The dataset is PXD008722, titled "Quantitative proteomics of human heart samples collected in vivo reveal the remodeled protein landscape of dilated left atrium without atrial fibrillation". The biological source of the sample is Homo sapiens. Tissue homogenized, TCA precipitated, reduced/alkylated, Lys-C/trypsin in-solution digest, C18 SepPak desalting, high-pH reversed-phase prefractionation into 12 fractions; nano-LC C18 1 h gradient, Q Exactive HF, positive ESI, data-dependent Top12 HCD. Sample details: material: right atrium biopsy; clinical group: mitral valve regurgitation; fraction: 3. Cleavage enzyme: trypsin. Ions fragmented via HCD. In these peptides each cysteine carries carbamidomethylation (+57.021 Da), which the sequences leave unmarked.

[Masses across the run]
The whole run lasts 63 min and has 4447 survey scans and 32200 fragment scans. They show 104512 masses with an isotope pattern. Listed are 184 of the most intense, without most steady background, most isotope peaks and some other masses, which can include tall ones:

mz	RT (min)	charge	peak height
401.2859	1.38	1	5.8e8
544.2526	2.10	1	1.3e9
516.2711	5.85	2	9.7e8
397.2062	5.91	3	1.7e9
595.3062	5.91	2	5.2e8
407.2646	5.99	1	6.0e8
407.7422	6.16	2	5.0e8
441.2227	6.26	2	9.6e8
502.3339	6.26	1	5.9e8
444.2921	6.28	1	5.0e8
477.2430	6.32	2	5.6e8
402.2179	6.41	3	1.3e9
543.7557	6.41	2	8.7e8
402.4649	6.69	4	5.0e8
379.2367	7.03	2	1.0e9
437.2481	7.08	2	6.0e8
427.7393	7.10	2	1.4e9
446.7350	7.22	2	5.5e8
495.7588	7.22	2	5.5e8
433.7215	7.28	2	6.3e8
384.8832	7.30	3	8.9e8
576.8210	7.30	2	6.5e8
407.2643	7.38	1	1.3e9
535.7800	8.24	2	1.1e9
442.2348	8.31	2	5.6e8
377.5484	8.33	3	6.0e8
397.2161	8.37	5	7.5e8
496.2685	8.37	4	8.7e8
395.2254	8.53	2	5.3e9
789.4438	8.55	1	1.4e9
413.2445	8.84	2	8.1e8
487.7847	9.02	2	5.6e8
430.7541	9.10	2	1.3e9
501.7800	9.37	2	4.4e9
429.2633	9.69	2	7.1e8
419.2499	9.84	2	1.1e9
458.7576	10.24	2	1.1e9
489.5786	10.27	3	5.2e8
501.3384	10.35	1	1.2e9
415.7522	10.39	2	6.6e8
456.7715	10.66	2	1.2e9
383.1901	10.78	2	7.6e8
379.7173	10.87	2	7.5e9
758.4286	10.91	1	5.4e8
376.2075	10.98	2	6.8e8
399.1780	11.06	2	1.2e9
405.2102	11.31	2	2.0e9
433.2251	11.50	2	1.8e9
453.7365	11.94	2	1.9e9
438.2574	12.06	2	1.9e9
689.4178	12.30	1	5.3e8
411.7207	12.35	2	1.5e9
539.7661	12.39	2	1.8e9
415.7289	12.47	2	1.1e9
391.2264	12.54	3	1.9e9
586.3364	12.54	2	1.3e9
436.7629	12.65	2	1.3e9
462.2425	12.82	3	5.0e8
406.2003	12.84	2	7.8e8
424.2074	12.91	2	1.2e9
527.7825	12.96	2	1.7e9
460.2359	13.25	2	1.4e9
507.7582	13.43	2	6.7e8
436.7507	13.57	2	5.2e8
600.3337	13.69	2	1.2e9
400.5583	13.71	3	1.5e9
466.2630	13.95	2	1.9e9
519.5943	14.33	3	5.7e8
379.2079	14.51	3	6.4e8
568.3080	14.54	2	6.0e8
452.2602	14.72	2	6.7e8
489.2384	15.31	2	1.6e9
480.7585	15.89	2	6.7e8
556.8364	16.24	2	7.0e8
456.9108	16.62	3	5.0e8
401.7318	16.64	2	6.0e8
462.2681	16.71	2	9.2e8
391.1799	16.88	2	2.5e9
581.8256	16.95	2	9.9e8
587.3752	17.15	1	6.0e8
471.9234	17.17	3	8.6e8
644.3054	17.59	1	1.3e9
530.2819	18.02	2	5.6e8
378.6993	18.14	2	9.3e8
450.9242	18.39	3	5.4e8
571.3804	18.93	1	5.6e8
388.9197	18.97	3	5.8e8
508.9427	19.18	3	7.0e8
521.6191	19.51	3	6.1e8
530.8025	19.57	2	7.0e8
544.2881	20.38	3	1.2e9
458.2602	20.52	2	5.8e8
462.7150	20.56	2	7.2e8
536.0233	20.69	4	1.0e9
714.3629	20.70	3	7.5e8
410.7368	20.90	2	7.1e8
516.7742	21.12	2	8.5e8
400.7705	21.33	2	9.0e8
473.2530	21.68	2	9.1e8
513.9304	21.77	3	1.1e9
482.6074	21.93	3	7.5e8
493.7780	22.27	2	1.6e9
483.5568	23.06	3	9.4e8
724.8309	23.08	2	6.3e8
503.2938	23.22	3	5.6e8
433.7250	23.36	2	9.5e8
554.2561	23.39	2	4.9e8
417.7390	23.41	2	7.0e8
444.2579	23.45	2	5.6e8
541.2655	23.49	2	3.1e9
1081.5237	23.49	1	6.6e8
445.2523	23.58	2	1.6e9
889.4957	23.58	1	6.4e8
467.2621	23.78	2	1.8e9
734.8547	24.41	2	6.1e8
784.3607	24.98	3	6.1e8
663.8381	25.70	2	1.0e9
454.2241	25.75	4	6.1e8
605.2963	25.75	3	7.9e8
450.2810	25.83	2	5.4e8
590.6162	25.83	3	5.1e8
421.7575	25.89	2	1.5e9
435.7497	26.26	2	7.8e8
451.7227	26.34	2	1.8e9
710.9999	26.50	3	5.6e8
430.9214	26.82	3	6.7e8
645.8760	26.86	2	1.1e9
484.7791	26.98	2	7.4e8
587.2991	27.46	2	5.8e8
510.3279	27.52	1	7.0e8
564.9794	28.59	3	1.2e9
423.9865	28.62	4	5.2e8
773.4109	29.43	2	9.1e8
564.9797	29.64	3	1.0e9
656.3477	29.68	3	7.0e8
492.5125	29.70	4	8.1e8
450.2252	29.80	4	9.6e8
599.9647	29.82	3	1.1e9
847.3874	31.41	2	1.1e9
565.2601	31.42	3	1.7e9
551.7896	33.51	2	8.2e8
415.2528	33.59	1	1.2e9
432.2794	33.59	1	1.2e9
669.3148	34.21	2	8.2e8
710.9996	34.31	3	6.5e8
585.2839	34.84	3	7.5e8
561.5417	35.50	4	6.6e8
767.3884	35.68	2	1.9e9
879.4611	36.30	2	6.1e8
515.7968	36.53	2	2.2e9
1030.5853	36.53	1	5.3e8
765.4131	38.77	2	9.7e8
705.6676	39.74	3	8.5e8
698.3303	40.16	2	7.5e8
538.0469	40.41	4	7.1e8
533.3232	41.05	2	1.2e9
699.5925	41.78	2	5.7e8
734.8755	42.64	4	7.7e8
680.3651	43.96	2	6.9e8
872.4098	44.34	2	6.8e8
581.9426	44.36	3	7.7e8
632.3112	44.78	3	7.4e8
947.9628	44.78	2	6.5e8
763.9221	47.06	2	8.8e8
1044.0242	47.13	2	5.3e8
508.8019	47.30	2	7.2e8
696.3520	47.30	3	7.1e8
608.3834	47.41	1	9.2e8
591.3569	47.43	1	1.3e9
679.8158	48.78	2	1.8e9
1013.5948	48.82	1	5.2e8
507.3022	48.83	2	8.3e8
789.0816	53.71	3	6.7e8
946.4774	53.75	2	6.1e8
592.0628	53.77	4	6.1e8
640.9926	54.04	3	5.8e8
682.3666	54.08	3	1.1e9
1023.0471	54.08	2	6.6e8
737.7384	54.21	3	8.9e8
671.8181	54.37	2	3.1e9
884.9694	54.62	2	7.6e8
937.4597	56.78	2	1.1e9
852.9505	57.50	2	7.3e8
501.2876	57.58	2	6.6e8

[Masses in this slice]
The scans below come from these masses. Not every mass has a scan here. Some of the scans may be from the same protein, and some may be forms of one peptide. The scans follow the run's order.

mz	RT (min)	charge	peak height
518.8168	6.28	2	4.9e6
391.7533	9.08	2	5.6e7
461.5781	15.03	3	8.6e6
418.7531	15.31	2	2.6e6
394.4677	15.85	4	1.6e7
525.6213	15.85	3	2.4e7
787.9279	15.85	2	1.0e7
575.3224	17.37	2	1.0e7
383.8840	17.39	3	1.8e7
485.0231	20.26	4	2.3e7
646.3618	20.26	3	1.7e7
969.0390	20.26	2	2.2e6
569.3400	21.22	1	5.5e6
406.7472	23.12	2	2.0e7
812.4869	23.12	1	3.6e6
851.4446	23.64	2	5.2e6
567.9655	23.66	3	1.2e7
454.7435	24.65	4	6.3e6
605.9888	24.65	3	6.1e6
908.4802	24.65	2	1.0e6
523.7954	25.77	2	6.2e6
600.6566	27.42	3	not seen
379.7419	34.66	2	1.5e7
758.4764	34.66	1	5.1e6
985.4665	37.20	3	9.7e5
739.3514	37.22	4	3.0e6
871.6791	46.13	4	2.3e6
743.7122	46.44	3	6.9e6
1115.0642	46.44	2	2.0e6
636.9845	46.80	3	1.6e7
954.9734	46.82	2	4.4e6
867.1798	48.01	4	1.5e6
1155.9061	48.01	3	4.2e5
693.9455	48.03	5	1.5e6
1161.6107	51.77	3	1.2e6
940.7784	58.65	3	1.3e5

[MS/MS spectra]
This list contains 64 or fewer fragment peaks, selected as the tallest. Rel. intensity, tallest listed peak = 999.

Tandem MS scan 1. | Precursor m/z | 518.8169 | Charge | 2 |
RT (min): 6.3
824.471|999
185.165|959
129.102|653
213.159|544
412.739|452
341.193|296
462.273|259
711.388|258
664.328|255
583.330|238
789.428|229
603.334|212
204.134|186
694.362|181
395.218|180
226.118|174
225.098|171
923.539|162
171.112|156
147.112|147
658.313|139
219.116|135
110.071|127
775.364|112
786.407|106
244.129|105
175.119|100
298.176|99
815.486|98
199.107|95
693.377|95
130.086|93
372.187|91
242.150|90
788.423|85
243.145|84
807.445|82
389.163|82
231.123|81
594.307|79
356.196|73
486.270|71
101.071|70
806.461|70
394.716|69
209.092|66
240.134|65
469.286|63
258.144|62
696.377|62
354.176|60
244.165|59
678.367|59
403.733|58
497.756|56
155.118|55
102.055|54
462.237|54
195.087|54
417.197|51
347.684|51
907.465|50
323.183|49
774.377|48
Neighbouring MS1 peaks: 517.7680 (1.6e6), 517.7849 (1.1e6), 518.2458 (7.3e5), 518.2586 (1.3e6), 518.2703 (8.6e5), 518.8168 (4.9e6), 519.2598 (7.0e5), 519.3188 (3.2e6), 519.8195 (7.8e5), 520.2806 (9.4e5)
Marked peaks:
101.07,Q immonium
110.07,H immonium
129.10,y(1)-H2O
130.09,y(1)-NH3
147.11,y(1)
185.17,a(2)
195.09,internal-HG
204.13,y(2)
213.16,b(2)
242.15,internal-LQ
243.15,internal-NK
323.18,y(3)-H2O
341.19,y(3)
347.68,y(6)-NH3++
356.20,y(6)++
412.74,y(7)++
462.27,y(8)++
469.29,y(4)
583.33,y(5)
694.36,y(6)-NH3
711.39,y(6)
807.45,y(7)-NH3
815.49,b(7)-H2O
824.47,y(7)
923.54,y(8)
Plausible peptides:
1. IVLQNKHGK: confident
Source protein: Titin (TTN, Q8WZ42)

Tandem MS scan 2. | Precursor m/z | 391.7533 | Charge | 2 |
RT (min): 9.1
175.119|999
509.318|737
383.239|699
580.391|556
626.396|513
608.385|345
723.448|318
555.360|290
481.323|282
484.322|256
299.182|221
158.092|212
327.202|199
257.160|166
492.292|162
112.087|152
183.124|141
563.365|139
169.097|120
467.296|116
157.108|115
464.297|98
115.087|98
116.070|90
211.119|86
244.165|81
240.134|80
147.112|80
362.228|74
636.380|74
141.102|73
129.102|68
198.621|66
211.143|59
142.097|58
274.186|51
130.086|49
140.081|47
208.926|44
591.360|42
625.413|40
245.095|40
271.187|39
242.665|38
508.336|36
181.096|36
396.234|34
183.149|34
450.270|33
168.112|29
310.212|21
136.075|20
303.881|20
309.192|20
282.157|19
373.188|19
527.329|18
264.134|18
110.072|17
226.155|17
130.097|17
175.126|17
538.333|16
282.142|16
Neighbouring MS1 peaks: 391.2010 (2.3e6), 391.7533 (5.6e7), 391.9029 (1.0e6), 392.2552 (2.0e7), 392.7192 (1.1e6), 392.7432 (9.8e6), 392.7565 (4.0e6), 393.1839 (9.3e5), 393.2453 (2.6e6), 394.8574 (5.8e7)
Marked peaks:
112.09,R-NH3 immonium
141.10,internal-AP-CO
157.11,y(1)-H2O
158.09,y(1)-NH3
169.10,internal-AP
175.12,y(1)
183.15,internal-PL-CO
198.62,b(4)++
211.12,b(2)-NH3
211.14,internal-PL
240.13,internal-AAP
242.67,y(4)++
257.16,y(2)-NH3
271.19,a(3)
274.19,y(2)
282.16,b(3)-NH3
299.18,b(3)
310.21,internal-PLV
383.24,prec-NH3++
396.23,b(4)
467.30,y(4)-NH3
481.32,a(5)
484.32,y(4)
492.29,b(5)-NH3
509.32,b(5)
538.33,y(5)-NH3
555.36,y(5)
580.39,a(6)
591.36,b(6)-NH3
608.39,b(6)
626.40,y(6)
Plausible peptides:
1. RAAPLVR: confident
Source protein: Titin (TTN, Q8WZ42)

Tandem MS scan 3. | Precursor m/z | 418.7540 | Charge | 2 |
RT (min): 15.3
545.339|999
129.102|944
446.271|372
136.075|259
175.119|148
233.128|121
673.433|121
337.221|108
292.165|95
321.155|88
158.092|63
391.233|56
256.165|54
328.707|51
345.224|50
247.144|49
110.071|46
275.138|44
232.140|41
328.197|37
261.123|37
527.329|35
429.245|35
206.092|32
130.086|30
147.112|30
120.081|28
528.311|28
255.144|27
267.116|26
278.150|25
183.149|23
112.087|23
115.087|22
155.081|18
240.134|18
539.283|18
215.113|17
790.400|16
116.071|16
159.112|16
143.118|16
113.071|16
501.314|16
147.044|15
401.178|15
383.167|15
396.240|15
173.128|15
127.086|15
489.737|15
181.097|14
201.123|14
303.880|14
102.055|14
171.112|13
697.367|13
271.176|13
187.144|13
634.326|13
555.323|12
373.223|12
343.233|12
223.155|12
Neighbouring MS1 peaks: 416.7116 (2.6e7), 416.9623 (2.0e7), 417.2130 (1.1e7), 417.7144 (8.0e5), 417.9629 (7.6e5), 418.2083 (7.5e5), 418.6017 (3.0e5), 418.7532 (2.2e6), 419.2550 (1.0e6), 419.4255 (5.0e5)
Marked peaks:
112.09,R-NH3 immonium
136.08,Y immonium
143.12,internal-GL-CO
158.09,y(1)-NH3
171.11,internal-GL
173.13,internal-VT-CO
175.12,y(1)
201.12,internal-VT
271.18,y(2)-NH3
275.14,b(2)-NH3
292.17,b(2)
328.20,y(3)-NH3
328.71,y(6)-NH3++
337.22,y(6)++
345.22,y(3)
373.22,b(3)-H2O
391.23,b(3)
429.25,y(4)-NH3
446.27,y(4)
527.33,y(5)-H2O
528.31,y(5)-NH3
545.34,y(5)
673.43,y(6)
Plausible peptides:
1. YKVTGLR: confident
Source protein: Titin (TTN, Q8WZ42)

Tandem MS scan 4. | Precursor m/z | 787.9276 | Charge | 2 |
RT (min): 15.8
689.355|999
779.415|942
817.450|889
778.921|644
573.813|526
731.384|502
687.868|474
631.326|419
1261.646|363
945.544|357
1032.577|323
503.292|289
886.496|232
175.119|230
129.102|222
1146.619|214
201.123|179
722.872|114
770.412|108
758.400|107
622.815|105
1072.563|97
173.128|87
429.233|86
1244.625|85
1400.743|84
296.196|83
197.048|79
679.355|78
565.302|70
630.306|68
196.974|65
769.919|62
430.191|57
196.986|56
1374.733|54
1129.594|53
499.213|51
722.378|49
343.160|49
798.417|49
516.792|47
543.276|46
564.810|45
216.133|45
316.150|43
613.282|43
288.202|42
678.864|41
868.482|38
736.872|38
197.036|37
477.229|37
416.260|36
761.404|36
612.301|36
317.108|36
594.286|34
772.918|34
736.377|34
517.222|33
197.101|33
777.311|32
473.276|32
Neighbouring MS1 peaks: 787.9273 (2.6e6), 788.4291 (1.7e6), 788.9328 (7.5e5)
Marked peaks:
173.13,a(2)
175.12,y(1)
201.12,b(2)
216.13,internal-SK
288.20,y(2)
296.20,b(3)-H2O
316.15,internal-SID
317.11,internal-DNS
343.16,internal-IDN
416.26,y(3)
429.23,b(4)
430.19,internal-SIDN
473.28,y(8)++
503.29,y(4)
516.79,y(9)++
543.28,b(5)
564.81,y(10)-H2O++
565.30,y(10)-NH3++
573.81,y(10)++
612.30,b(6)-H2O
613.28,b(6)-NH3
622.82,y(11)-NH3++
630.31,b(6)
631.33,y(11)++
678.86,y(12)-H2O++
679.36,y(12)-NH3++
687.87,y(12)++
689.36,y(6)
722.38,y(13)-H2O++
722.87,y(13)-NH3++
731.38,y(13)++
758.40,b(7)
778.92,prec-H2O++
779.42,prec-NH3++
817.45,y(7)
868.48,b(8)-H2O
886.50,b(8)
945.54,y(8)
1032.58,y(9)
1072.56,b(10)
1129.59,y(10)-NH3
1146.62,y(10)
1244.63,y(11)-NH3
1261.65,y(11)
1374.73,y(12)
1400.74,b(13)
Plausible peptides:
1. LSIDNSKKGESQLR: confident
Source protein: Titin (TTN, Q8WZ42)

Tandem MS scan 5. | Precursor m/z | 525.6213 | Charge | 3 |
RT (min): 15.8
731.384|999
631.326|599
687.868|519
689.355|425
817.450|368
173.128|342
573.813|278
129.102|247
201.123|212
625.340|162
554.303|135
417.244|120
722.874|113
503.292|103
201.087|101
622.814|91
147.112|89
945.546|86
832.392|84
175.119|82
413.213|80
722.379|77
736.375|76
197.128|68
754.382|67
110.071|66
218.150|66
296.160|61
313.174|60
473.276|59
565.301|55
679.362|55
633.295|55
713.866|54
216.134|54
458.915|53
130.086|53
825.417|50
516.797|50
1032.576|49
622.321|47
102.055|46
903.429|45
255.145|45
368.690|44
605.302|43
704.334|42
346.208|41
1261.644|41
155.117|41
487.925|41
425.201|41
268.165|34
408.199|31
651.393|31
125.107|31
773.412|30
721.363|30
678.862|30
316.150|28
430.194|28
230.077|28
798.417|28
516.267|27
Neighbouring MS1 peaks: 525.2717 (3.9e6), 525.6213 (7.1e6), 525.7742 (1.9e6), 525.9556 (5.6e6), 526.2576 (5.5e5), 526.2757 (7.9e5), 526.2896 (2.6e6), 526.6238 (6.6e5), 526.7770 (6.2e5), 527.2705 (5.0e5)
Same neutral mass as scan 4, at another charge and at about the same time. Recurring here: that scan's y(8)++, y(9), y(9)++, y(10)++, y(11), y(11)++, y(12)++ and y(13)++.
Marked peaks:
102.06,E immonium
173.13,a(2)
175.12,y(1)
201.12,b(2)
216.13,internal-SK
230.08,internal-DN
316.15,internal-SID
430.19,internal-SIDN
458.92,y(12)+++
473.28,y(8)++
487.93,y(13)+++
503.29,y(4)
516.80,y(9)++
565.30,y(10)-NH3++
573.81,y(10)++
622.32,y(11)-H2O++
622.81,y(11)-NH3++
631.33,y(11)++
678.86,y(12)-H2O++
687.87,y(12)++
689.36,y(6)
722.38,y(13)-H2O++
722.87,y(13)-NH3++
731.38,y(13)++
817.45,y(7)
945.55,y(8)
1032.58,y(9)
1261.64,y(11)
Plausible peptides:
1. LSIDNSKKGESQLR: confident
Source protein: Titin (TTN, Q8WZ42)

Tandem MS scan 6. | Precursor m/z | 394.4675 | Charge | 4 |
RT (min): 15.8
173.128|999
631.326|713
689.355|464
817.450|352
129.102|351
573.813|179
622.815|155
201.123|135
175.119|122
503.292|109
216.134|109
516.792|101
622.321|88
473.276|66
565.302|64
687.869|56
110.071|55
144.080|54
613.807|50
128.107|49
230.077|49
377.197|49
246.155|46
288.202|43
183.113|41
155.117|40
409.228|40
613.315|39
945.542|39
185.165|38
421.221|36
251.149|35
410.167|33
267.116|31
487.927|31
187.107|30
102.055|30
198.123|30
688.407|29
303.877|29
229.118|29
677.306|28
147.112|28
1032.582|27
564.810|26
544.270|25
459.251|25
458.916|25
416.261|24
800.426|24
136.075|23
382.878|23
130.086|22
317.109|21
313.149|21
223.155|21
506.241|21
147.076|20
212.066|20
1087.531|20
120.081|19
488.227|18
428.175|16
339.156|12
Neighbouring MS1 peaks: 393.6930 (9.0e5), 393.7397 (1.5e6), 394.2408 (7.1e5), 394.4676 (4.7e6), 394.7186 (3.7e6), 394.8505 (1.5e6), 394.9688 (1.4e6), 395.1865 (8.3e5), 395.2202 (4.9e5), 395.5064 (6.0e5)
The same neutral mass as scan 4, in a different charge state and at about the same time. The peaks in common include that scan's y(7), y(8), y(8)++, y(9), y(9)++, y(10)++, y(11)++ and y(12)++.
Marked peaks:
102.06,E immonium
173.13,a(2)
175.12,y(1)
183.11,b(2)-H2O
198.12,internal-SK-H2O
201.12,b(2)
216.13,internal-SK
229.12,internal-ID
230.08,internal-DN
288.20,y(2)
317.11,internal-DNS
382.88,y(10)+++
409.23,y(7)++
416.26,y(3)
421.22,y(11)+++
458.92,y(12)+++
459.25,y(12)+++ isotope
473.28,y(8)++
487.93,y(13)+++
503.29,y(4)
516.79,y(9)++
564.81,y(10)-H2O++
565.30,y(10)-NH3++
573.81,y(10)++
622.32,y(11)-H2O++
622.82,y(11)-NH3++
631.33,y(11)++
687.87,y(12)++
689.36,y(6)
800.43,y(7)-NH3
817.45,y(7)
945.54,y(8)
1032.58,y(9)
Plausible peptides:
1. LSIDNSKKGESQLR: confident
Source protein: Titin (TTN, Q8WZ42)

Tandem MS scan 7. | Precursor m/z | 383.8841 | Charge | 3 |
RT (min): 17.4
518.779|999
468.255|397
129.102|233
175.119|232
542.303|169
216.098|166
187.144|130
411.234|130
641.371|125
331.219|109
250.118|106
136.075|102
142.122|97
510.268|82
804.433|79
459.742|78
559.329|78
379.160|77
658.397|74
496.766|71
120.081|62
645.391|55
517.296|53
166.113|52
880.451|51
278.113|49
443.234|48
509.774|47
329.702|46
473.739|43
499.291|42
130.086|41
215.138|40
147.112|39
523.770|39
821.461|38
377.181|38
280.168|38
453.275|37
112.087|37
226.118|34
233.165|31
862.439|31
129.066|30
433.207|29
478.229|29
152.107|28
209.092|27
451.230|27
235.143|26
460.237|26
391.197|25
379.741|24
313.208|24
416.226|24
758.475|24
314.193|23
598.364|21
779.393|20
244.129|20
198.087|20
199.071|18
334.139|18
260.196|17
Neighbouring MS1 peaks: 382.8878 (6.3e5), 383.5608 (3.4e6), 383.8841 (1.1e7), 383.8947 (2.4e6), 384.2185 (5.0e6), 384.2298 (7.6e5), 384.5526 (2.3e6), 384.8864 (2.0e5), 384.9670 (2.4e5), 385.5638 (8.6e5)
Marked peaks:
112.09,R-NH3 immonium
136.08,Y immonium
166.11,y(2)++
175.12,y(1)
187.14,a(2)
198.09,internal-TN-H2O
215.14,b(2)
216.10,internal-TN
250.12,internal-NY-CO
278.11,internal-NY
280.17,y(4)++
313.21,y(2)-H2O
314.19,y(2)-NH3
329.70,y(5)++
331.22,y(2)
377.18,internal-NYV
379.16,internal-TNY
411.23,y(6)++
443.23,y(3)-NH3
459.74,y(7)-NH3++
468.26,y(7)++
478.23,internal-TNYV
509.77,y(8)-H2O++
510.27,y(8)-NH3++
518.78,y(8)++
542.30,y(4)-NH3
559.33,y(4)
641.37,y(5)-NH3
658.40,y(5)
804.43,y(6)-NH3
821.46,y(6)
Plausible peptides:
1. ITNYVVERR: confident
Source protein: Titin (TTN, Q8WZ42)
Probable co-eluting peptide: DKFLKEQIK, 3+, precursor 383.56. Ions: y(1) 147.11, b(2) 244.13, y(2) 260.20, b(3) 391.20, y(4) 517.30, y(5) 645.39, y(6) 758.48

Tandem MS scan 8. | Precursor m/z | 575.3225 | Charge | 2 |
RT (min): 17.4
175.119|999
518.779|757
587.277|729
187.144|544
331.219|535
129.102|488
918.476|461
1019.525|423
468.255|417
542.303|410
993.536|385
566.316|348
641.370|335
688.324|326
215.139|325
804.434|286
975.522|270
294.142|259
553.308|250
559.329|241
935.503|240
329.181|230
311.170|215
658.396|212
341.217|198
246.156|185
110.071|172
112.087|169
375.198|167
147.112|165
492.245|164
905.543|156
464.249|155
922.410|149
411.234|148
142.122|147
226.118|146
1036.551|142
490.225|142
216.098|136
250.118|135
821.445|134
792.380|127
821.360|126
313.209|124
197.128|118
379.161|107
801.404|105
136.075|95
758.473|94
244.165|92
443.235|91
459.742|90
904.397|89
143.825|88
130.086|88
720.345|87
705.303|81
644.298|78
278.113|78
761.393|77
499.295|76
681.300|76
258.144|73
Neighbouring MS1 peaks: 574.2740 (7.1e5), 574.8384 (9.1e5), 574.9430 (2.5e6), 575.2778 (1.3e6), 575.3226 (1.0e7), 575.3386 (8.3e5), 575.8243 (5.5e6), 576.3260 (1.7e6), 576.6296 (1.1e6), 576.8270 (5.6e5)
Same neutral mass as scan 7, at another charge and at about the same time. The peaks in common include scan 7's b(2), y(1), y(2), y(4), y(5), y(6)++, y(7)++ and y(8)++.
Marked peaks:
112.09,R-NH3 immonium
136.08,Y immonium
175.12,y(1)
187.14,a(2)
197.13,b(2)-H2O
215.14,b(2)
216.10,internal-TN
250.12,internal-NY-CO
278.11,internal-NY
311.17,b(3)-H2O
313.21,y(2)-H2O
329.18,b(3)
331.22,y(2)
379.16,internal-TNY
411.23,y(6)++
443.24,y(3)-NH3
459.74,y(7)-NH3++
464.25,a(4)
468.26,y(7)++
492.25,b(4)
518.78,y(8)++
542.30,y(4)-NH3
559.33,y(4)
566.32,prec-H2O++
641.37,y(5)-NH3
658.40,y(5)
804.43,y(6)-NH3
918.48,y(7)-NH3
935.50,y(7)
975.52,b(8)
1019.53,y(8)-NH3
1036.55,y(8)
Plausible peptides:
1. ITNYVVERR: confident
Source protein: Titin (TTN, Q8WZ42)

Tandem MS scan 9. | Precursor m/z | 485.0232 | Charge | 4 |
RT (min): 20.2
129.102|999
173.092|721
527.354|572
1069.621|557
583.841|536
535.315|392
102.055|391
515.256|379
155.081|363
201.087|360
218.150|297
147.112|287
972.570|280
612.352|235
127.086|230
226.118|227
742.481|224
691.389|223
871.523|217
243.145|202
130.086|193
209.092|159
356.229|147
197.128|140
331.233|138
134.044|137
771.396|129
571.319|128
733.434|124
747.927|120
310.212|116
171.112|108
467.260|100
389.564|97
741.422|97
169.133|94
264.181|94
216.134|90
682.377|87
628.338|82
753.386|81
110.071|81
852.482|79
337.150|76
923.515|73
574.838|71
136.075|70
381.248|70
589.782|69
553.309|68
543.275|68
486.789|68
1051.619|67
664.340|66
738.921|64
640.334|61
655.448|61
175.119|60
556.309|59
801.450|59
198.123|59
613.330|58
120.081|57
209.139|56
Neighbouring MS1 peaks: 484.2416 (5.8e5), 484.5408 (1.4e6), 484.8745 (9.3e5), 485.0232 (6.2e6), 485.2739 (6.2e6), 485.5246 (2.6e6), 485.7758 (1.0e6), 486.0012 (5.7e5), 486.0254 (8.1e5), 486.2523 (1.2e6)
Marked peaks:
102.06,E immonium
127.09,internal-GP-CO
129.10,y(1)-H2O
130.09,y(1)-NH3
147.11,y(1)
155.08,internal-GP
169.13,internal-PV-CO
171.11,internal-IG
173.09,a(2)
197.13,internal-PV
198.12,internal-SK-H2O
201.09,b(2)
216.13,internal-SK
218.15,y(2)
243.15,internal-NK
264.18,y(5)++
310.21,internal-PVI
331.23,y(3)
356.23,internal-NKI
381.25,internal-PVIA
389.56,y(11)+++
467.26,y(18)++++
486.79,y(9)++
527.35,y(5)
535.32,y(10)++
543.28,internal-PTESK
556.31,b(5)
574.84,y(11)-H2O++
583.84,y(11)++
589.78,b(12)-NH3++
612.35,y(12)++
613.33,b(6)
655.45,y(6)
682.38,y(14)-H2O++
691.39,y(14)++
738.92,y(15)-H2O++
742.48,y(7)
747.93,y(15)++
753.39,b(8)-H2O
771.40,b(8)
871.52,y(8)
972.57,y(9)
1051.62,y(10)-H2O
1069.62,y(10)
Plausible peptides:
1. AENKIGTGPPTESKPVIAK: confident
Source protein: Titin (TTN, Q8WZ42)

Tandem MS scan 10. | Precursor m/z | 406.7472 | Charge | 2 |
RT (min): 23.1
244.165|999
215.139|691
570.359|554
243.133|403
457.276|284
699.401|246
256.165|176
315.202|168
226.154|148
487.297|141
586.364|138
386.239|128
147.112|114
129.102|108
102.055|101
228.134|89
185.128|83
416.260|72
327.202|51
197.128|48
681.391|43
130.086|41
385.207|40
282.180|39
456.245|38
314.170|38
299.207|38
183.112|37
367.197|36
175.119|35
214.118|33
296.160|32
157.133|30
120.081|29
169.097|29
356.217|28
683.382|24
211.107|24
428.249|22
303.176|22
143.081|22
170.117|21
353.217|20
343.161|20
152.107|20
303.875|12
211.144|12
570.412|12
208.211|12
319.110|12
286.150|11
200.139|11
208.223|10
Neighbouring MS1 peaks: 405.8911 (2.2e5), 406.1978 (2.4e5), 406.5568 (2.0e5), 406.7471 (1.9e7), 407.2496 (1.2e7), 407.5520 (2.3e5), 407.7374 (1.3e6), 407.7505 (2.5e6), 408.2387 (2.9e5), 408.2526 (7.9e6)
Marked peaks:
102.06,E immonium
129.10,y(1)-H2O
130.09,y(1)-NH3
143.08,internal-AA
147.11,y(1)
157.13,internal-LA-CO
169.10,internal-AP
185.13,internal-LA
214.12,internal-AAA
215.14,a(2)
226.15,y(2)-H2O
243.13,b(2)
244.17,y(2)
256.17,internal-LAA
296.16,internal-ELA-H2O
314.17,internal-ELA
315.20,y(3)
327.20,internal-LAAA
356.22,b(3)
385.21,internal-ELAA
386.24,y(4)
457.28,y(5)
570.36,y(6)
681.39,y(7)-H2O
699.40,y(7)
Plausible peptides:
1. LELAAAPK: confident
Source protein: Titin (TTN, Q8WZ42)

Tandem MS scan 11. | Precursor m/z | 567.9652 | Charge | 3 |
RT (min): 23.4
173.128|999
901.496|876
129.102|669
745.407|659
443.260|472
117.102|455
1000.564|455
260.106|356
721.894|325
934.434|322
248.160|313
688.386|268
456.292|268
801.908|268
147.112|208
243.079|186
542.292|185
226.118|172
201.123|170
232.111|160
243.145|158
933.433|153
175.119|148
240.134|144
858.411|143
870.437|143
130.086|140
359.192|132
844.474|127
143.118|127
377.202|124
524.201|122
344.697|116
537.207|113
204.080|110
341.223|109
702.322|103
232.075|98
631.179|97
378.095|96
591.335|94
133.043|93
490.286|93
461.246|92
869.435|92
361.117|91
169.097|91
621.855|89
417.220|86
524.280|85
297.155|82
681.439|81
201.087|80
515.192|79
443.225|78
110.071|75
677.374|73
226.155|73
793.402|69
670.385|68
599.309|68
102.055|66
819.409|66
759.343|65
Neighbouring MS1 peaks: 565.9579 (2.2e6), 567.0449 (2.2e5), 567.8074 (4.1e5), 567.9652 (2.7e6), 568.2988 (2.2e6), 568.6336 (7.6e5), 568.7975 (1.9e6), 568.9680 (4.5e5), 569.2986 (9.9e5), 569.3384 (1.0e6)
Marked peaks:
102.06,E immonium
129.10,y(1)-H2O
130.09,y(1)-NH3
133.04,C(cam) immonium
147.11,y(1)
201.09,internal-AE
204.08,internal-CA-CO
232.08,internal-CA
232.11,a(2)
243.15,internal-NK
248.16,y(2)
260.11,b(2)
344.70,y(6)++
359.19,y(3)-H2O
361.12,internal-CAE
377.20,y(3)
443.23,internal-AENK
490.29,y(4)
591.34,y(5)
621.86,y(12)++
677.37,y(13)-H2O++
688.39,y(6)
702.32,b(6)
721.89,y(14)++
745.41,y(7)
793.40,y(15)-NH3++
801.91,y(15)++
844.47,y(8)
858.41,b(8)
901.50,y(9)
1000.56,y(10)
Plausible peptides:
1. VCAENKVGVGPTIETK: confident
Source protein: Titin (TTN, Q8WZ42)

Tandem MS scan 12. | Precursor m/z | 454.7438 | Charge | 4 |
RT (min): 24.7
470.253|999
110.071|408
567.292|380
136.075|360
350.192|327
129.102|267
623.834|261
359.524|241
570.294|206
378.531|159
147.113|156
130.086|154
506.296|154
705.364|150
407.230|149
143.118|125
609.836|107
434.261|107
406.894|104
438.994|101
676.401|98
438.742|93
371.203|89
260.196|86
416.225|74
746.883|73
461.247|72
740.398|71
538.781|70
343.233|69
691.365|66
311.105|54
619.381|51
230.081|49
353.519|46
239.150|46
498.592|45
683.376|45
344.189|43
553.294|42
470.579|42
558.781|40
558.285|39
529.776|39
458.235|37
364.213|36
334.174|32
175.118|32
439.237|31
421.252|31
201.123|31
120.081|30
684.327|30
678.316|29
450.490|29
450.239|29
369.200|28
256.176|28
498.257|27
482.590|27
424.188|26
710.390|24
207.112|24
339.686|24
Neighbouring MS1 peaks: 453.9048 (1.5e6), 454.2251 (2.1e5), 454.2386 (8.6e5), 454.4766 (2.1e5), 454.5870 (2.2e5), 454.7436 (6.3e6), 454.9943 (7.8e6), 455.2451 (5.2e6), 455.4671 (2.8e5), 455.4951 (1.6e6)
Marked peaks:
110.07,H immonium
120.08,b(2)-NH3++
129.10,y(1)-H2O
130.09,y(1)-NH3
136.08,Y immonium
147.11,y(1)
201.12,internal-SL
239.15,b(2)-NH3
256.18,b(2)
260.20,y(2)
311.11,internal-YM[Oxidation]
334.17,internal-GLY
343.23,y(3)-CH4SO
359.52,b(9)+++
364.21,b(6)++
371.20,b(3)
378.53,b(10)+++
407.23,y(3)
416.23,b(11)+++
424.19,internal-LYM[Oxidation]
438.74,prec-CH4SO++++
438.99,prec-CH4SO++++ isotope
439.24,y(7)++
450.24,prec-H2O++++
450.49,prec-NH3++++
458.24,b(4)
461.25,b(8)-H2O++
470.25,b(8)++
470.58,b(12)+++
482.59,y(12)+++
506.30,y(4)-CH4SO
529.78,b(9)-H2O++
538.78,b(9)++
558.29,b(10)-H2O++
558.78,b(10)-NH3++
567.29,b(10)++
570.29,y(4)
619.38,y(5)-CH4SO
623.83,b(11)++
676.40,y(6)-CH4SO
683.38,y(5)
705.36,b(12)++
710.39,b(6)-NH3
740.40,y(6)
Plausible peptides:
1. VRDSLRPDHGLYM[Oxidation]IK: confident
Source protein: Titin (TTN, Q8WZ42)

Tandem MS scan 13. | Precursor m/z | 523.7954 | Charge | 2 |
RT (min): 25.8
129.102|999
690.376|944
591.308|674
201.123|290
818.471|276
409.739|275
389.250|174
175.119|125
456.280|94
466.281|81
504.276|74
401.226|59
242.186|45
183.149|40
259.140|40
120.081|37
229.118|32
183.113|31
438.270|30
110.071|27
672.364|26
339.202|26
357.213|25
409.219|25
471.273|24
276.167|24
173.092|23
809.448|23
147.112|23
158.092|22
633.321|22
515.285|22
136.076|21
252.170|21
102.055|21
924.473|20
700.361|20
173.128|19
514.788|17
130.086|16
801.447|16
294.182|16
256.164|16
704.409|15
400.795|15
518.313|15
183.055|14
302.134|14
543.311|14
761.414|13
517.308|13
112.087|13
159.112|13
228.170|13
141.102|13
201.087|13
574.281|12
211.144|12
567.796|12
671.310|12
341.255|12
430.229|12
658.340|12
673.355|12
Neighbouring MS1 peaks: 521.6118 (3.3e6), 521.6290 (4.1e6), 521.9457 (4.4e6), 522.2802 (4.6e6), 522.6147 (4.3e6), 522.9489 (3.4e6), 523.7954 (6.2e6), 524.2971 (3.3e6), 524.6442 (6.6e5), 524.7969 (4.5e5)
Marked peaks:
112.09,R-NH3 immonium
158.09,y(1)-NH3
175.12,y(1)
201.12,a(2)
228.17,internal-KV
229.12,b(2)
242.19,internal-LK
259.14,y(2)-NH3
276.17,y(2)
302.13,internal-VSD
339.20,b(3)-H2O
341.26,internal-LKV
357.21,b(3)
389.25,y(3)
401.23,y(7)-NH3++
409.74,y(7)++
430.23,internal-KVSD
438.27,b(4)-H2O
456.28,b(4)
466.28,y(8)++
504.28,y(4)
514.79,prec-H2O++
515.29,prec-NH3++
543.31,b(5)
574.28,y(5)-NH3
591.31,y(5)
658.34,b(6)
672.36,y(6)-H2O
673.36,y(6)-NH3
690.38,y(6)
801.45,y(7)-NH3
818.47,y(7)
Plausible peptides:
1. DLKVSDITR: confident
Source protein: Titin (TTN, Q8WZ42)

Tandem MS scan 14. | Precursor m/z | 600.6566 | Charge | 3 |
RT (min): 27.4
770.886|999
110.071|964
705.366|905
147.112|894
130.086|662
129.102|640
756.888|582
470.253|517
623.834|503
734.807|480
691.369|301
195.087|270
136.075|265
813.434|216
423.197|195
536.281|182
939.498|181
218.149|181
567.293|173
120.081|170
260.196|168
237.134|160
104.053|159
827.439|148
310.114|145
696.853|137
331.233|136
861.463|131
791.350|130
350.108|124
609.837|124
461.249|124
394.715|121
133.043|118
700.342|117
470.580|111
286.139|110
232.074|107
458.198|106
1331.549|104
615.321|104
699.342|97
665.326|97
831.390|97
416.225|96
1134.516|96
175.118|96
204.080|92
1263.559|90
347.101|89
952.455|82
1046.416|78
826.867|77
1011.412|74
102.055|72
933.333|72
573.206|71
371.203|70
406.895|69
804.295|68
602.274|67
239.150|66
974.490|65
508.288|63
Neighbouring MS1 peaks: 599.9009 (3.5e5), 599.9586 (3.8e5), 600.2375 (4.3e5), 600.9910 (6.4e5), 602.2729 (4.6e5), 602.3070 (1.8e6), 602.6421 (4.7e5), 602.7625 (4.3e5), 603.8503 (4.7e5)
Compared with scan 12, this peptide measures about 16.00 Da lighter. The peaks in common include that scan's b(3), b(8)++, b(10)++, b(11)++, b(12)++, y(1) and y(2).
Marked peaks:
104.05,M immonium
110.07,H immonium
120.08,b(2)-NH3++
129.10,y(1)-H2O
130.09,y(1)-NH3
136.08,Y immonium
147.11,y(1)
195.09,internal-HG
239.15,b(2)-NH3
260.20,y(2)
310.11,internal-DHG
371.20,b(3)
423.20,internal-DHGL
461.25,b(8)-H2O++
470.25,b(8)++
567.29,b(10)++
615.32,y(10)++
623.83,b(11)++
696.85,b(12)-NH3++
705.37,b(12)++
770.89,b(13)++
861.46,y(7)
939.50,b(8)
Plausible peptides:
1. VRDSLRPDHGLYMIK: confident
Source protein: Titin (TTN, Q8WZ42)

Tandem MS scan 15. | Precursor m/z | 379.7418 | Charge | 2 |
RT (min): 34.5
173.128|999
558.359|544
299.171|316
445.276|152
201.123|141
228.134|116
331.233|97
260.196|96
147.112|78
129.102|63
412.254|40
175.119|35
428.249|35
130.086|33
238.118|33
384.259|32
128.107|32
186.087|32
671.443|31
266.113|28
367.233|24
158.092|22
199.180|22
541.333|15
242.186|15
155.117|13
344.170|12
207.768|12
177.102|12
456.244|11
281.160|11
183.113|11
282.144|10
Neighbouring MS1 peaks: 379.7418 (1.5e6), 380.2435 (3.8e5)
Marked peaks:
129.10,y(1)-H2O
130.09,y(1)-NH3
147.11,y(1)
158.09,internal-NA-CO
173.13,a(2)
183.11,b(2)-H2O
186.09,internal-NA
201.12,b(2)
228.13,internal-LN
242.19,y(2)-H2O
260.20,y(2)
299.17,internal-LNA
331.23,y(3)
412.25,internal-LLNA
428.25,b(4)
445.28,y(4)
541.33,y(5)-NH3
558.36,y(5)
671.44,y(6)
Plausible peptides:
1. SLLNALK: confident
Source protein: Titin (TTN, Q8WZ42) (or a close relative)

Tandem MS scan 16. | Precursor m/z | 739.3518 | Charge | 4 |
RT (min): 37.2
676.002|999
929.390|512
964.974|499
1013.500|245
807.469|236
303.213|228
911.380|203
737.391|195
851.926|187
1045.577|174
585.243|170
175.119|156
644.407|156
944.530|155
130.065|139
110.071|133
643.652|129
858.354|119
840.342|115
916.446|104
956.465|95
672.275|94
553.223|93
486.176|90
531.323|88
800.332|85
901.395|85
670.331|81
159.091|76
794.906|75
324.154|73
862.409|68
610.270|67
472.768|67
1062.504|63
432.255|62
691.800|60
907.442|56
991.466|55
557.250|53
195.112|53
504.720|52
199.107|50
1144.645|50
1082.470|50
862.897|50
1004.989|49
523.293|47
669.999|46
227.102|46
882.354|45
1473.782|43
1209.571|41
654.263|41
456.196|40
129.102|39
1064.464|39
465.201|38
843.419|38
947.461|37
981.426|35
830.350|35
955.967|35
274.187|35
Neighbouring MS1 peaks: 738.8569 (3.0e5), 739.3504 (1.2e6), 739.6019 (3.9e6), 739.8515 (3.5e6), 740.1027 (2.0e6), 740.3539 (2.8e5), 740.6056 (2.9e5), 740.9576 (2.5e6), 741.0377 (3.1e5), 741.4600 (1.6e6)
Marked peaks:
110.07,H immonium
159.09,W immonium
175.12,y(1)
195.11,internal-PP
199.11,internal-PE-CO
227.10,internal-PE
303.21,y(2)
324.15,internal-PPE
432.26,y(3)
456.20,b(8)-H2O++
465.20,b(8)++
472.77,y(7)++
486.18,b(4)
504.72,b(9)-H2O++
523.29,y(8)++
531.32,y(4)
553.22,internal-PPEND
557.25,a(5)
585.24,b(5)
643.65,y(17)+++
644.41,y(5)
654.26,b(6)-H2O
672.28,b(6)
676.00,y(18)+++
737.39,y(13)++
794.91,y(14)++
807.47,y(6)
840.34,b(7)-H2O
843.42,y(15)-NH3++
851.93,y(15)++
858.35,b(7)
901.40,a(8)
907.44,y(16)-H2O++
911.38,b(8)-H2O
916.45,y(16)++
929.39,b(8)
944.53,y(7)
955.97,y(17)-H2O++
956.47,y(17)-NH3++
964.97,y(17)++
1004.99,y(18)-NH3++
1013.50,y(18)++
1045.58,y(8)
1144.65,y(9)
1473.78,y(13)
Plausible peptides:
1. TSCHVSWAPPENDGGSQVTHYIVEKR: confident
Source protein: Titin (TTN, Q8WZ42)

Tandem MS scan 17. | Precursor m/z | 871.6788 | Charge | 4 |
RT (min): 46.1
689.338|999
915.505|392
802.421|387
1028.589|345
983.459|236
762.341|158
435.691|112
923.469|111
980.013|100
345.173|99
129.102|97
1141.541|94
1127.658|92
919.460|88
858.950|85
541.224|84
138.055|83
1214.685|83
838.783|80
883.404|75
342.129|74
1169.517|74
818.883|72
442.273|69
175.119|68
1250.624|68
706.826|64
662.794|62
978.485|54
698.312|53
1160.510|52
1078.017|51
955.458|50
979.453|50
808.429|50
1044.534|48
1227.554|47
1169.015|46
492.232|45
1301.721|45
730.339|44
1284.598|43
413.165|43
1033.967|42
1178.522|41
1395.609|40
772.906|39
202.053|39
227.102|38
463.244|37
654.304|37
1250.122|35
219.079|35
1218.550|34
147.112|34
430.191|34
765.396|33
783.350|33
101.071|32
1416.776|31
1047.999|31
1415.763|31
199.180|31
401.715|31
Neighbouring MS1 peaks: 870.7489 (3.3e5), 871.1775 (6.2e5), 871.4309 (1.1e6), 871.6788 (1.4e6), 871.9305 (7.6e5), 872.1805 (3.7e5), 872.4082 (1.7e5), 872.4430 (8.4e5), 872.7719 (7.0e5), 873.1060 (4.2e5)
Marked peaks:
101.07,Q immonium
175.12,y(1)
219.08,b(2)
227.10,internal-PE
342.13,internal-PED
345.17,y(5)++
401.72,y(6)++
413.17,internal-PEDA
435.69,b(8)++
463.24,y(3)
492.23,b(9)++
541.22,internal-PEDAQ
654.30,internal-PEDAQL
662.79,b(12)++
689.34,y(5)
698.31,b(13)++
762.34,b(14)++
772.91,y(13)++
802.42,y(6)
808.43,y(14)++
818.88,b(15)++
858.95,y(15)++
883.40,b(16)++
915.51,y(7)
919.46,b(9)-CH4SO
923.47,y(16)++
955.46,a(9)
980.01,y(17)++
983.46,b(9)
1028.59,y(8)
1033.97,b(19)++
1127.66,y(9)
1169.02,b(22)-H2O++
1169.52,b(22)-NH3++
1214.69,y(10)
1218.55,b(23)-H2O++
1227.55,b(23)++
1250.12,y(22)++
1250.62,y(22)++ isotope
1301.72,y(11)
1395.61,b(13)
1415.76,y(12)
1416.78,y(12) isotope
Plausible peptides:
1. AM[Oxidation]KDGVHDIPEDAQLETAENSSVIIIPECKR isolated at M+2: confident
Source protein: Titin (TTN, Q8WZ42)

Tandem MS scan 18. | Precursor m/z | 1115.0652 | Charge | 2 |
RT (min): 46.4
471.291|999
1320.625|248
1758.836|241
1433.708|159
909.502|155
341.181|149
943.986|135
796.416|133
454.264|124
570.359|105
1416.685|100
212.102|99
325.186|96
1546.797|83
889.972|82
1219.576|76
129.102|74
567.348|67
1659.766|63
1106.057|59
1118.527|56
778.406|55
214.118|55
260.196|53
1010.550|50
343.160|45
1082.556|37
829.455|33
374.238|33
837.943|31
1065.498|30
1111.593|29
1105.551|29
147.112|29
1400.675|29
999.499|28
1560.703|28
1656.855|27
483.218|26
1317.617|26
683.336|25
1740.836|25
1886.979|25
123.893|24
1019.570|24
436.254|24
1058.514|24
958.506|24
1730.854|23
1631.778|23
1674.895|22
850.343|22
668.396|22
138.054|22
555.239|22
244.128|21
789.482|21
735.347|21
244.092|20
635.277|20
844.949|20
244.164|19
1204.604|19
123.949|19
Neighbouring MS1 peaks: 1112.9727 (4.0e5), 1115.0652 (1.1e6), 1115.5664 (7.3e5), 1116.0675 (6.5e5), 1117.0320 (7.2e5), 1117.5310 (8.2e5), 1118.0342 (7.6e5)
Marked peaks:
129.10,y(1)-H2O
147.11,y(1)
212.10,internal-PN
214.12,b(2)
244.09,internal-NE
244.13,internal-DK
260.20,y(2)
325.19,internal-PNL
341.18,internal-PDK
343.16,b(3)
374.24,y(3)
454.26,y(4)-NH3
471.29,y(4)
555.24,b(5)
567.35,internal-PDKLI
570.36,y(5)
668.40,internal-PDKLIT
683.34,b(6)
778.41,b(7)-H2O
796.42,b(7)
829.46,y(7)
837.94,y(14)++
909.50,b(8)
943.99,y(16)++
958.51,y(8)
999.50,y(17)-H2O++
1010.55,b(9)
1106.06,prec-H2O++
1111.59,b(10)
1118.53,y(9)
1219.58,y(10)
1320.63,y(11)
1400.68,b(12)
1416.69,y(12)-NH3
1433.71,y(12)
1546.80,y(13)
1560.70,b(13)
1631.78,a(14)
1659.77,b(14)
1674.90,y(14)
1740.84,b(15)-H2O
1758.84,b(15)
1886.98,y(16)
Plausible peptides:
1. VNEPDKLITTCECVVPNLK: confident
Source protein: Titin (TTN, Q8WZ42)

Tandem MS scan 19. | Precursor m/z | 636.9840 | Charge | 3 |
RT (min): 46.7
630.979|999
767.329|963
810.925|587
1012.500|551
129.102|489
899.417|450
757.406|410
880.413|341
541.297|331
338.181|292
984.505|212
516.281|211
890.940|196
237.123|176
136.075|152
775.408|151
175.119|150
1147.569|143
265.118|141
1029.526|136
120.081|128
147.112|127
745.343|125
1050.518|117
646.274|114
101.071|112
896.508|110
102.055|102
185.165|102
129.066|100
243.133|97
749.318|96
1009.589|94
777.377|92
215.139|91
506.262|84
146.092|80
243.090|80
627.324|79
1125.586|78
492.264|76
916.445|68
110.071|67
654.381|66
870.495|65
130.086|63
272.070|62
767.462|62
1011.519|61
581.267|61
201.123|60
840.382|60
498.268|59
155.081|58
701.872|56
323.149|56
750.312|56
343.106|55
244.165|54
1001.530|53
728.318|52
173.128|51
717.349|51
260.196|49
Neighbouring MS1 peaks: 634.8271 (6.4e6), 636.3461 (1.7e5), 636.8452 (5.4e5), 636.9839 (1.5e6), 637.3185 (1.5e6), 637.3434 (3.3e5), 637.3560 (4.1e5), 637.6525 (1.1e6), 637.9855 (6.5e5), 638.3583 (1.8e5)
Marked peaks:
101.07,a(1)
102.06,E immonium
120.08,F immonium
136.08,Y immonium
155.08,internal-PG
175.12,y(1)
215.14,internal-IE-CO
243.13,internal-IE
272.07,b(2)-NH3
323.15,b(5)-H2O++
338.18,y(2)
343.11,b(3)-NH3
506.26,b(9)-H2O++
581.27,y(4)
627.32,b(11)-H2O++
630.98,prec-H2O+++
646.27,b(5)-NH3
701.87,y(12)++
745.34,b(6)-NH3
749.32,y(6)-H2O
767.33,y(6)
775.41,y(13)++
777.38,b(14)-H2O++
810.93,y(14)++
880.41,y(7)
890.94,y(15)++
899.42,b(8)-NH3
916.45,b(8)
1001.53,a(9)
1011.52,b(9)-H2O
1012.50,b(9)-NH3
1029.53,b(9)
1050.52,y(9)
1125.59,b(10)-NH3
1147.57,y(10)
Plausible peptides:
1. QCAFRVPGLIEGNEYR: confident
Source protein: Titin (TTN, Q8WZ42)

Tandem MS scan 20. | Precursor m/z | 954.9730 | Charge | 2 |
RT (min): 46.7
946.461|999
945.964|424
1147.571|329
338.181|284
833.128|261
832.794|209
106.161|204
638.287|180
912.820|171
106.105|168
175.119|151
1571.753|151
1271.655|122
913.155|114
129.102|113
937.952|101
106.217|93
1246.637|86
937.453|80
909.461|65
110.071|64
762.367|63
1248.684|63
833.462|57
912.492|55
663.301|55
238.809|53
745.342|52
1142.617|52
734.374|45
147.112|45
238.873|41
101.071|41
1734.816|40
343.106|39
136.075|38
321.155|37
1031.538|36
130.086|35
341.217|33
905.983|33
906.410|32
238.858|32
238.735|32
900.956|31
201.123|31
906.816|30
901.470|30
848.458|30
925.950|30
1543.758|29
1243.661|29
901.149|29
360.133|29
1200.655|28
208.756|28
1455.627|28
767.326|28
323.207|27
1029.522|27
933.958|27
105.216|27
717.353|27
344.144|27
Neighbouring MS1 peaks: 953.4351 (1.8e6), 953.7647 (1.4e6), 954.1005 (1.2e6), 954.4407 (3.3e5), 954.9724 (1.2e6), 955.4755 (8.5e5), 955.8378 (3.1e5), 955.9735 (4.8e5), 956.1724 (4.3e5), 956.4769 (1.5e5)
Same neutral mass as scan 19, in a different charge state and at about the same time. The peaks in common include scan 19's b(9), y(1), y(2), y(6) and y(10).
Marked peaks:
101.07,a(1)
136.08,Y immonium
175.12,y(1)
321.16,y(2)-NH3
338.18,y(2)
343.11,b(3)-NH3
360.13,b(3)
638.29,y(5)
663.30,b(5)
734.37,a(6)
745.34,b(6)-NH3
762.37,b(6)
767.33,y(6)
945.96,prec-H2O++
946.46,prec-NH3++
1029.52,b(9)
1142.62,b(10)
1147.57,y(10)
1243.66,a(11)
1246.64,y(11)
1271.66,b(11)
1543.76,a(14)
1571.75,b(14)
1734.82,b(15)
Plausible peptides:
1. QCAFRVPGLIEGNEYR: confident
Source protein: Titin (TTN, Q8WZ42)

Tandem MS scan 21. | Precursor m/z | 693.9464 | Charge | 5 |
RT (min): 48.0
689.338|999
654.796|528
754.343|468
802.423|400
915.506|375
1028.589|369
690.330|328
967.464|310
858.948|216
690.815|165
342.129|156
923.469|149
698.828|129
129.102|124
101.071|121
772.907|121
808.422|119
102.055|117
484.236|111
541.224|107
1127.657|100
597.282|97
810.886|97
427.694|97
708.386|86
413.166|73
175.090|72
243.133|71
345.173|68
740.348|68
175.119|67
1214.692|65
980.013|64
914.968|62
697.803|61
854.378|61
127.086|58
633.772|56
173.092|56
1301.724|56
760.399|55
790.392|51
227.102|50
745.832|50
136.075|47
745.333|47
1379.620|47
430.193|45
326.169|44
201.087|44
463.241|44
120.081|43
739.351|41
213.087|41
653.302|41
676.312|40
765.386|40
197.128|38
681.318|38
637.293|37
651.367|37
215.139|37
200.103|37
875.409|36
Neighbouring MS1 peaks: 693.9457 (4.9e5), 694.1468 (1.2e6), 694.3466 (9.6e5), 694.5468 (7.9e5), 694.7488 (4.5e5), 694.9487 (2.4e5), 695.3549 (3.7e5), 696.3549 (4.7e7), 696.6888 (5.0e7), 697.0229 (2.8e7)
Marked peaks:
101.07,Q immonium
102.06,E immonium
173.09,internal-TA
175.09,a(2)
175.12,y(1)
200.10,internal-AQ
201.09,internal-AE
215.14,internal-LE-CO
227.10,internal-PE
243.13,internal-LE
326.17,internal-DIP
342.13,internal-PED
345.17,y(5)++
413.17,internal-PEDA
427.69,b(8)++
463.24,y(3)
484.24,b(9)++
541.22,internal-PEDAQ
597.28,b(11)++
651.37,y(11)++
654.80,b(12)++
689.34,y(5)
708.39,y(12)++
739.35,b(7)
745.33,b(14)-H2O++
745.83,b(14)-NH3++
754.34,b(14)++
772.91,y(13)++
802.42,y(6)
808.42,y(14)++
810.89,b(15)++
854.38,b(8)
858.95,y(15)++
875.41,b(16)++
915.51,y(7)
923.47,y(16)++
967.46,b(9)
980.01,y(17)++
1028.59,y(8)
1127.66,y(9)
1214.69,y(10)
1301.72,y(11)
1379.62,b(13)
Plausible peptides:
1. AMKDGVHDIPEDAQLETAENSSVIIIPECKR: confident
Source protein: Titin (TTN, Q8WZ42)

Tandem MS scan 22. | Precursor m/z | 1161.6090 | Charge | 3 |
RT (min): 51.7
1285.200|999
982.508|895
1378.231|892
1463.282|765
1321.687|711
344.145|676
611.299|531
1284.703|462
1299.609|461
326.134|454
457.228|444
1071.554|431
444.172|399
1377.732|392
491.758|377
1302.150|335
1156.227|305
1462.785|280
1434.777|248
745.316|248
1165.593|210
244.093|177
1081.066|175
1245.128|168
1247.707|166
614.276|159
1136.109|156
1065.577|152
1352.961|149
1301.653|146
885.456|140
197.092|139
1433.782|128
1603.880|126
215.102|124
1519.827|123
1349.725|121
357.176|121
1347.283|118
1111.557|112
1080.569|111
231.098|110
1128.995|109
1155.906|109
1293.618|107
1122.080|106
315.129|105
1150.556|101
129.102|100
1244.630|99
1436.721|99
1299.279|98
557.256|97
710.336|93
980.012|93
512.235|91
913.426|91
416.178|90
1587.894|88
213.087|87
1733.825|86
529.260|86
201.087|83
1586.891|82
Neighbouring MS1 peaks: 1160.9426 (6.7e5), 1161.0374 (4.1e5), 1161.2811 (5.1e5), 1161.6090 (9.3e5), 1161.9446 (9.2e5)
Marked peaks:
201.09,b(2)
315.13,b(3)
357.18,internal-NEI
416.18,a(4)
444.17,b(4)
491.76,y(9)++
529.26,a(5)
557.26,b(5)
614.28,b(6)
710.34,b(7)-NH3
885.46,y(8)
913.43,b(9)
982.51,y(9)
1071.55,b(21)-H2O++
1080.57,b(21)++
1081.07,b(21)++ isotope
1111.56,y(10)
1136.11,y(21)++
1284.70,y(24)++
1285.20,y(24)++ isotope
1321.69,y(12)
1377.73,y(26)++
1378.23,y(26)++ isotope
1436.72,y(13)
1462.79,y(28)++
1463.28,y(28)++ isotope
Plausible peptides:
1. AENEIGIGEPSLPSRPVVAKDPIEPPGPPTNFR isolated at M+2: fairly confident
Source protein: Titin (TTN, Q8WZ42)

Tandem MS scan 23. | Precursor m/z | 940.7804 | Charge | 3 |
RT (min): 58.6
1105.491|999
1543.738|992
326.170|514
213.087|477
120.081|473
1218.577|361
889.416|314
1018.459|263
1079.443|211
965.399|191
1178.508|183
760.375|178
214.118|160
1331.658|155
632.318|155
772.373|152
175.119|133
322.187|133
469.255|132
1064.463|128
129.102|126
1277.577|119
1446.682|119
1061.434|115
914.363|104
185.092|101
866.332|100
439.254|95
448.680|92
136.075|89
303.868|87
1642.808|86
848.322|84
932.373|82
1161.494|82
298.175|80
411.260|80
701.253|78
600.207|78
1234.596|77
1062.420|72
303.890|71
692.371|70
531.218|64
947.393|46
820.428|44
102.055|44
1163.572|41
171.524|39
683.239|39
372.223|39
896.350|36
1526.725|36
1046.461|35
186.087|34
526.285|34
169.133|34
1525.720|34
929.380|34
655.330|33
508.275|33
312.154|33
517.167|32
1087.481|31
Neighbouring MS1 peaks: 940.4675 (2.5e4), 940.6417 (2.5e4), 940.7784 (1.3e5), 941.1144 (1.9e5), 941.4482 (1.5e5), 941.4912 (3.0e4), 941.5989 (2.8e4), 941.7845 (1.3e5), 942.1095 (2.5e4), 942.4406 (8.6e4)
Marked peaks:
102.06,E immonium
120.08,F immonium
136.08,Y immonium
175.12,y(1)
185.09,internal-PD-CO
213.09,internal-PD
214.12,b(2)
312.15,internal-VPD
322.19,y(2)
326.17,internal-PDL
439.25,internal-PDLL
469.26,y(3)
517.17,internal-PDCGS
526.29,internal-PDLLS
632.32,y(4)
655.33,internal-PDLLSE
760.38,y(5)
772.37,y(12)++
889.42,y(6)
914.36,b(9)-H2O
932.37,b(9)
1018.46,y(7)
1061.43,b(10)-H2O
1062.42,b(10)-NH3
1079.44,b(10)
1087.48,y(8)-H2O
1105.49,y(8)
1161.49,b(11)-NH3
1178.51,b(11)
1218.58,y(9)
1277.58,b(12)
1331.66,y(10)
1446.68,y(11)
1525.72,y(12)-H2O
1526.73,y(12)-H2O isotope
1543.74,y(12)
1642.81,y(13)
Plausible peptides:
1. VNPDCGSTTFVVPDLLSEQ[Deamidated]QYFFR: confident
Source protein: Titin (TTN, Q8WZ42)

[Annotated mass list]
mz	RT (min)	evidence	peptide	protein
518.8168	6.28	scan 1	IVLQNKHGK	TTN
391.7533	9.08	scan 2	RAAPLVR	TTN
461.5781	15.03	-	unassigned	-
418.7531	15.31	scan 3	YKVTGLR	TTN
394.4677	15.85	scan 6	LSIDNSKKGESQLR	TTN
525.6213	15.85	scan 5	LSIDNSKKGESQLR	TTN
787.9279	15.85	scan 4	LSIDNSKKGESQLR	TTN
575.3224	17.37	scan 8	ITNYVVERR	TTN
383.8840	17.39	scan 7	ITNYVVERR	TTN
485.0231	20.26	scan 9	AENKIGTGPPTESKPVIAK	TTN
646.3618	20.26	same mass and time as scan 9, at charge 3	AENKIGTGPPTESKPVIAK	TTN
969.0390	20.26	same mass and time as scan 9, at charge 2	AENKIGTGPPTESKPVIAK	TTN
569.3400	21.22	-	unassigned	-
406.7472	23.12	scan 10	LELAAAPK	TTN
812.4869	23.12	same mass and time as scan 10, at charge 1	LELAAAPK	TTN
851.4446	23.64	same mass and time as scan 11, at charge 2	VCAENKVGVGPTIETK	TTN
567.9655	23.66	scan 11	VCAENKVGVGPTIETK	TTN
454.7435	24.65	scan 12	VRDSLRPDHGLYM[Oxidation]IK	TTN
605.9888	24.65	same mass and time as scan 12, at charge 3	VRDSLRPDHGLYM[Oxidation]IK	TTN
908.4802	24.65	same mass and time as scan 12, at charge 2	VRDSLRPDHGLYM[Oxidation]IK	TTN
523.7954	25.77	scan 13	DLKVSDITR	TTN
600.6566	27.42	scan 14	VRDSLRPDHGLYMIK	TTN
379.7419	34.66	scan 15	SLLNALK	TTN (or a close relative)
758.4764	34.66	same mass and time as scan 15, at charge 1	SLLNALK	TTN (or a close relative)
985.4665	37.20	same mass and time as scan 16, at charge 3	TSCHVSWAPPENDGGSQVTHYIVEKR	TTN
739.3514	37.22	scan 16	TSCHVSWAPPENDGGSQVTHYIVEKR	TTN
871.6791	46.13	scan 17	AM[Oxidation]KDGVHDIPEDAQLETAENSSVIIIPECKR isolated at M+2	TTN
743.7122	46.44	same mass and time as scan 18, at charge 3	VNEPDKLITTCECVVPNLK	TTN
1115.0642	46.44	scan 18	VNEPDKLITTCECVVPNLK	TTN
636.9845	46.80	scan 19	QCAFRVPGLIEGNEYR	TTN
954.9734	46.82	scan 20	QCAFRVPGLIEGNEYR	TTN
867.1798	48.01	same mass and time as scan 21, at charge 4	AMKDGVHDIPEDAQLETAENSSVIIIPECKR	TTN
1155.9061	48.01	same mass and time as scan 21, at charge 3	AMKDGVHDIPEDAQLETAENSSVIIIPECKR	TTN
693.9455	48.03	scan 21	AMKDGVHDIPEDAQLETAENSSVIIIPECKR	TTN
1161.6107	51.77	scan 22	AENEIGIGEPSLPSRPVVAKDPIEPPGPPTNFR isolated at M+2	TTN
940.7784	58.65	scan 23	VNPDCGSTTFVVPDLLSEQ[Deamidated]QYFFR	TTN

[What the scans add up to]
- Scans 1, 2, 3, 4, 5, 6, 7, 8, 9, 10, 11, 12, 13, 14, 15, 16, 17, 18, 19, 20, 21, 22 and 23: 17 peptides of Titin (TTN, Q8WZ42). These scans cover residues 13921-13928, 13996-14004, 14742-14750, 15655-15661, 15681-15709, 15881-15887, 16681-16699, 16780-16810, 16844-16852, 16888-16911, 18101-18107, 18788-18803, 19001-19016, 19299-19317, 19399-19431 and 19640-19665 of its 34350 residues. 1 of the peptides could also come from a close relative.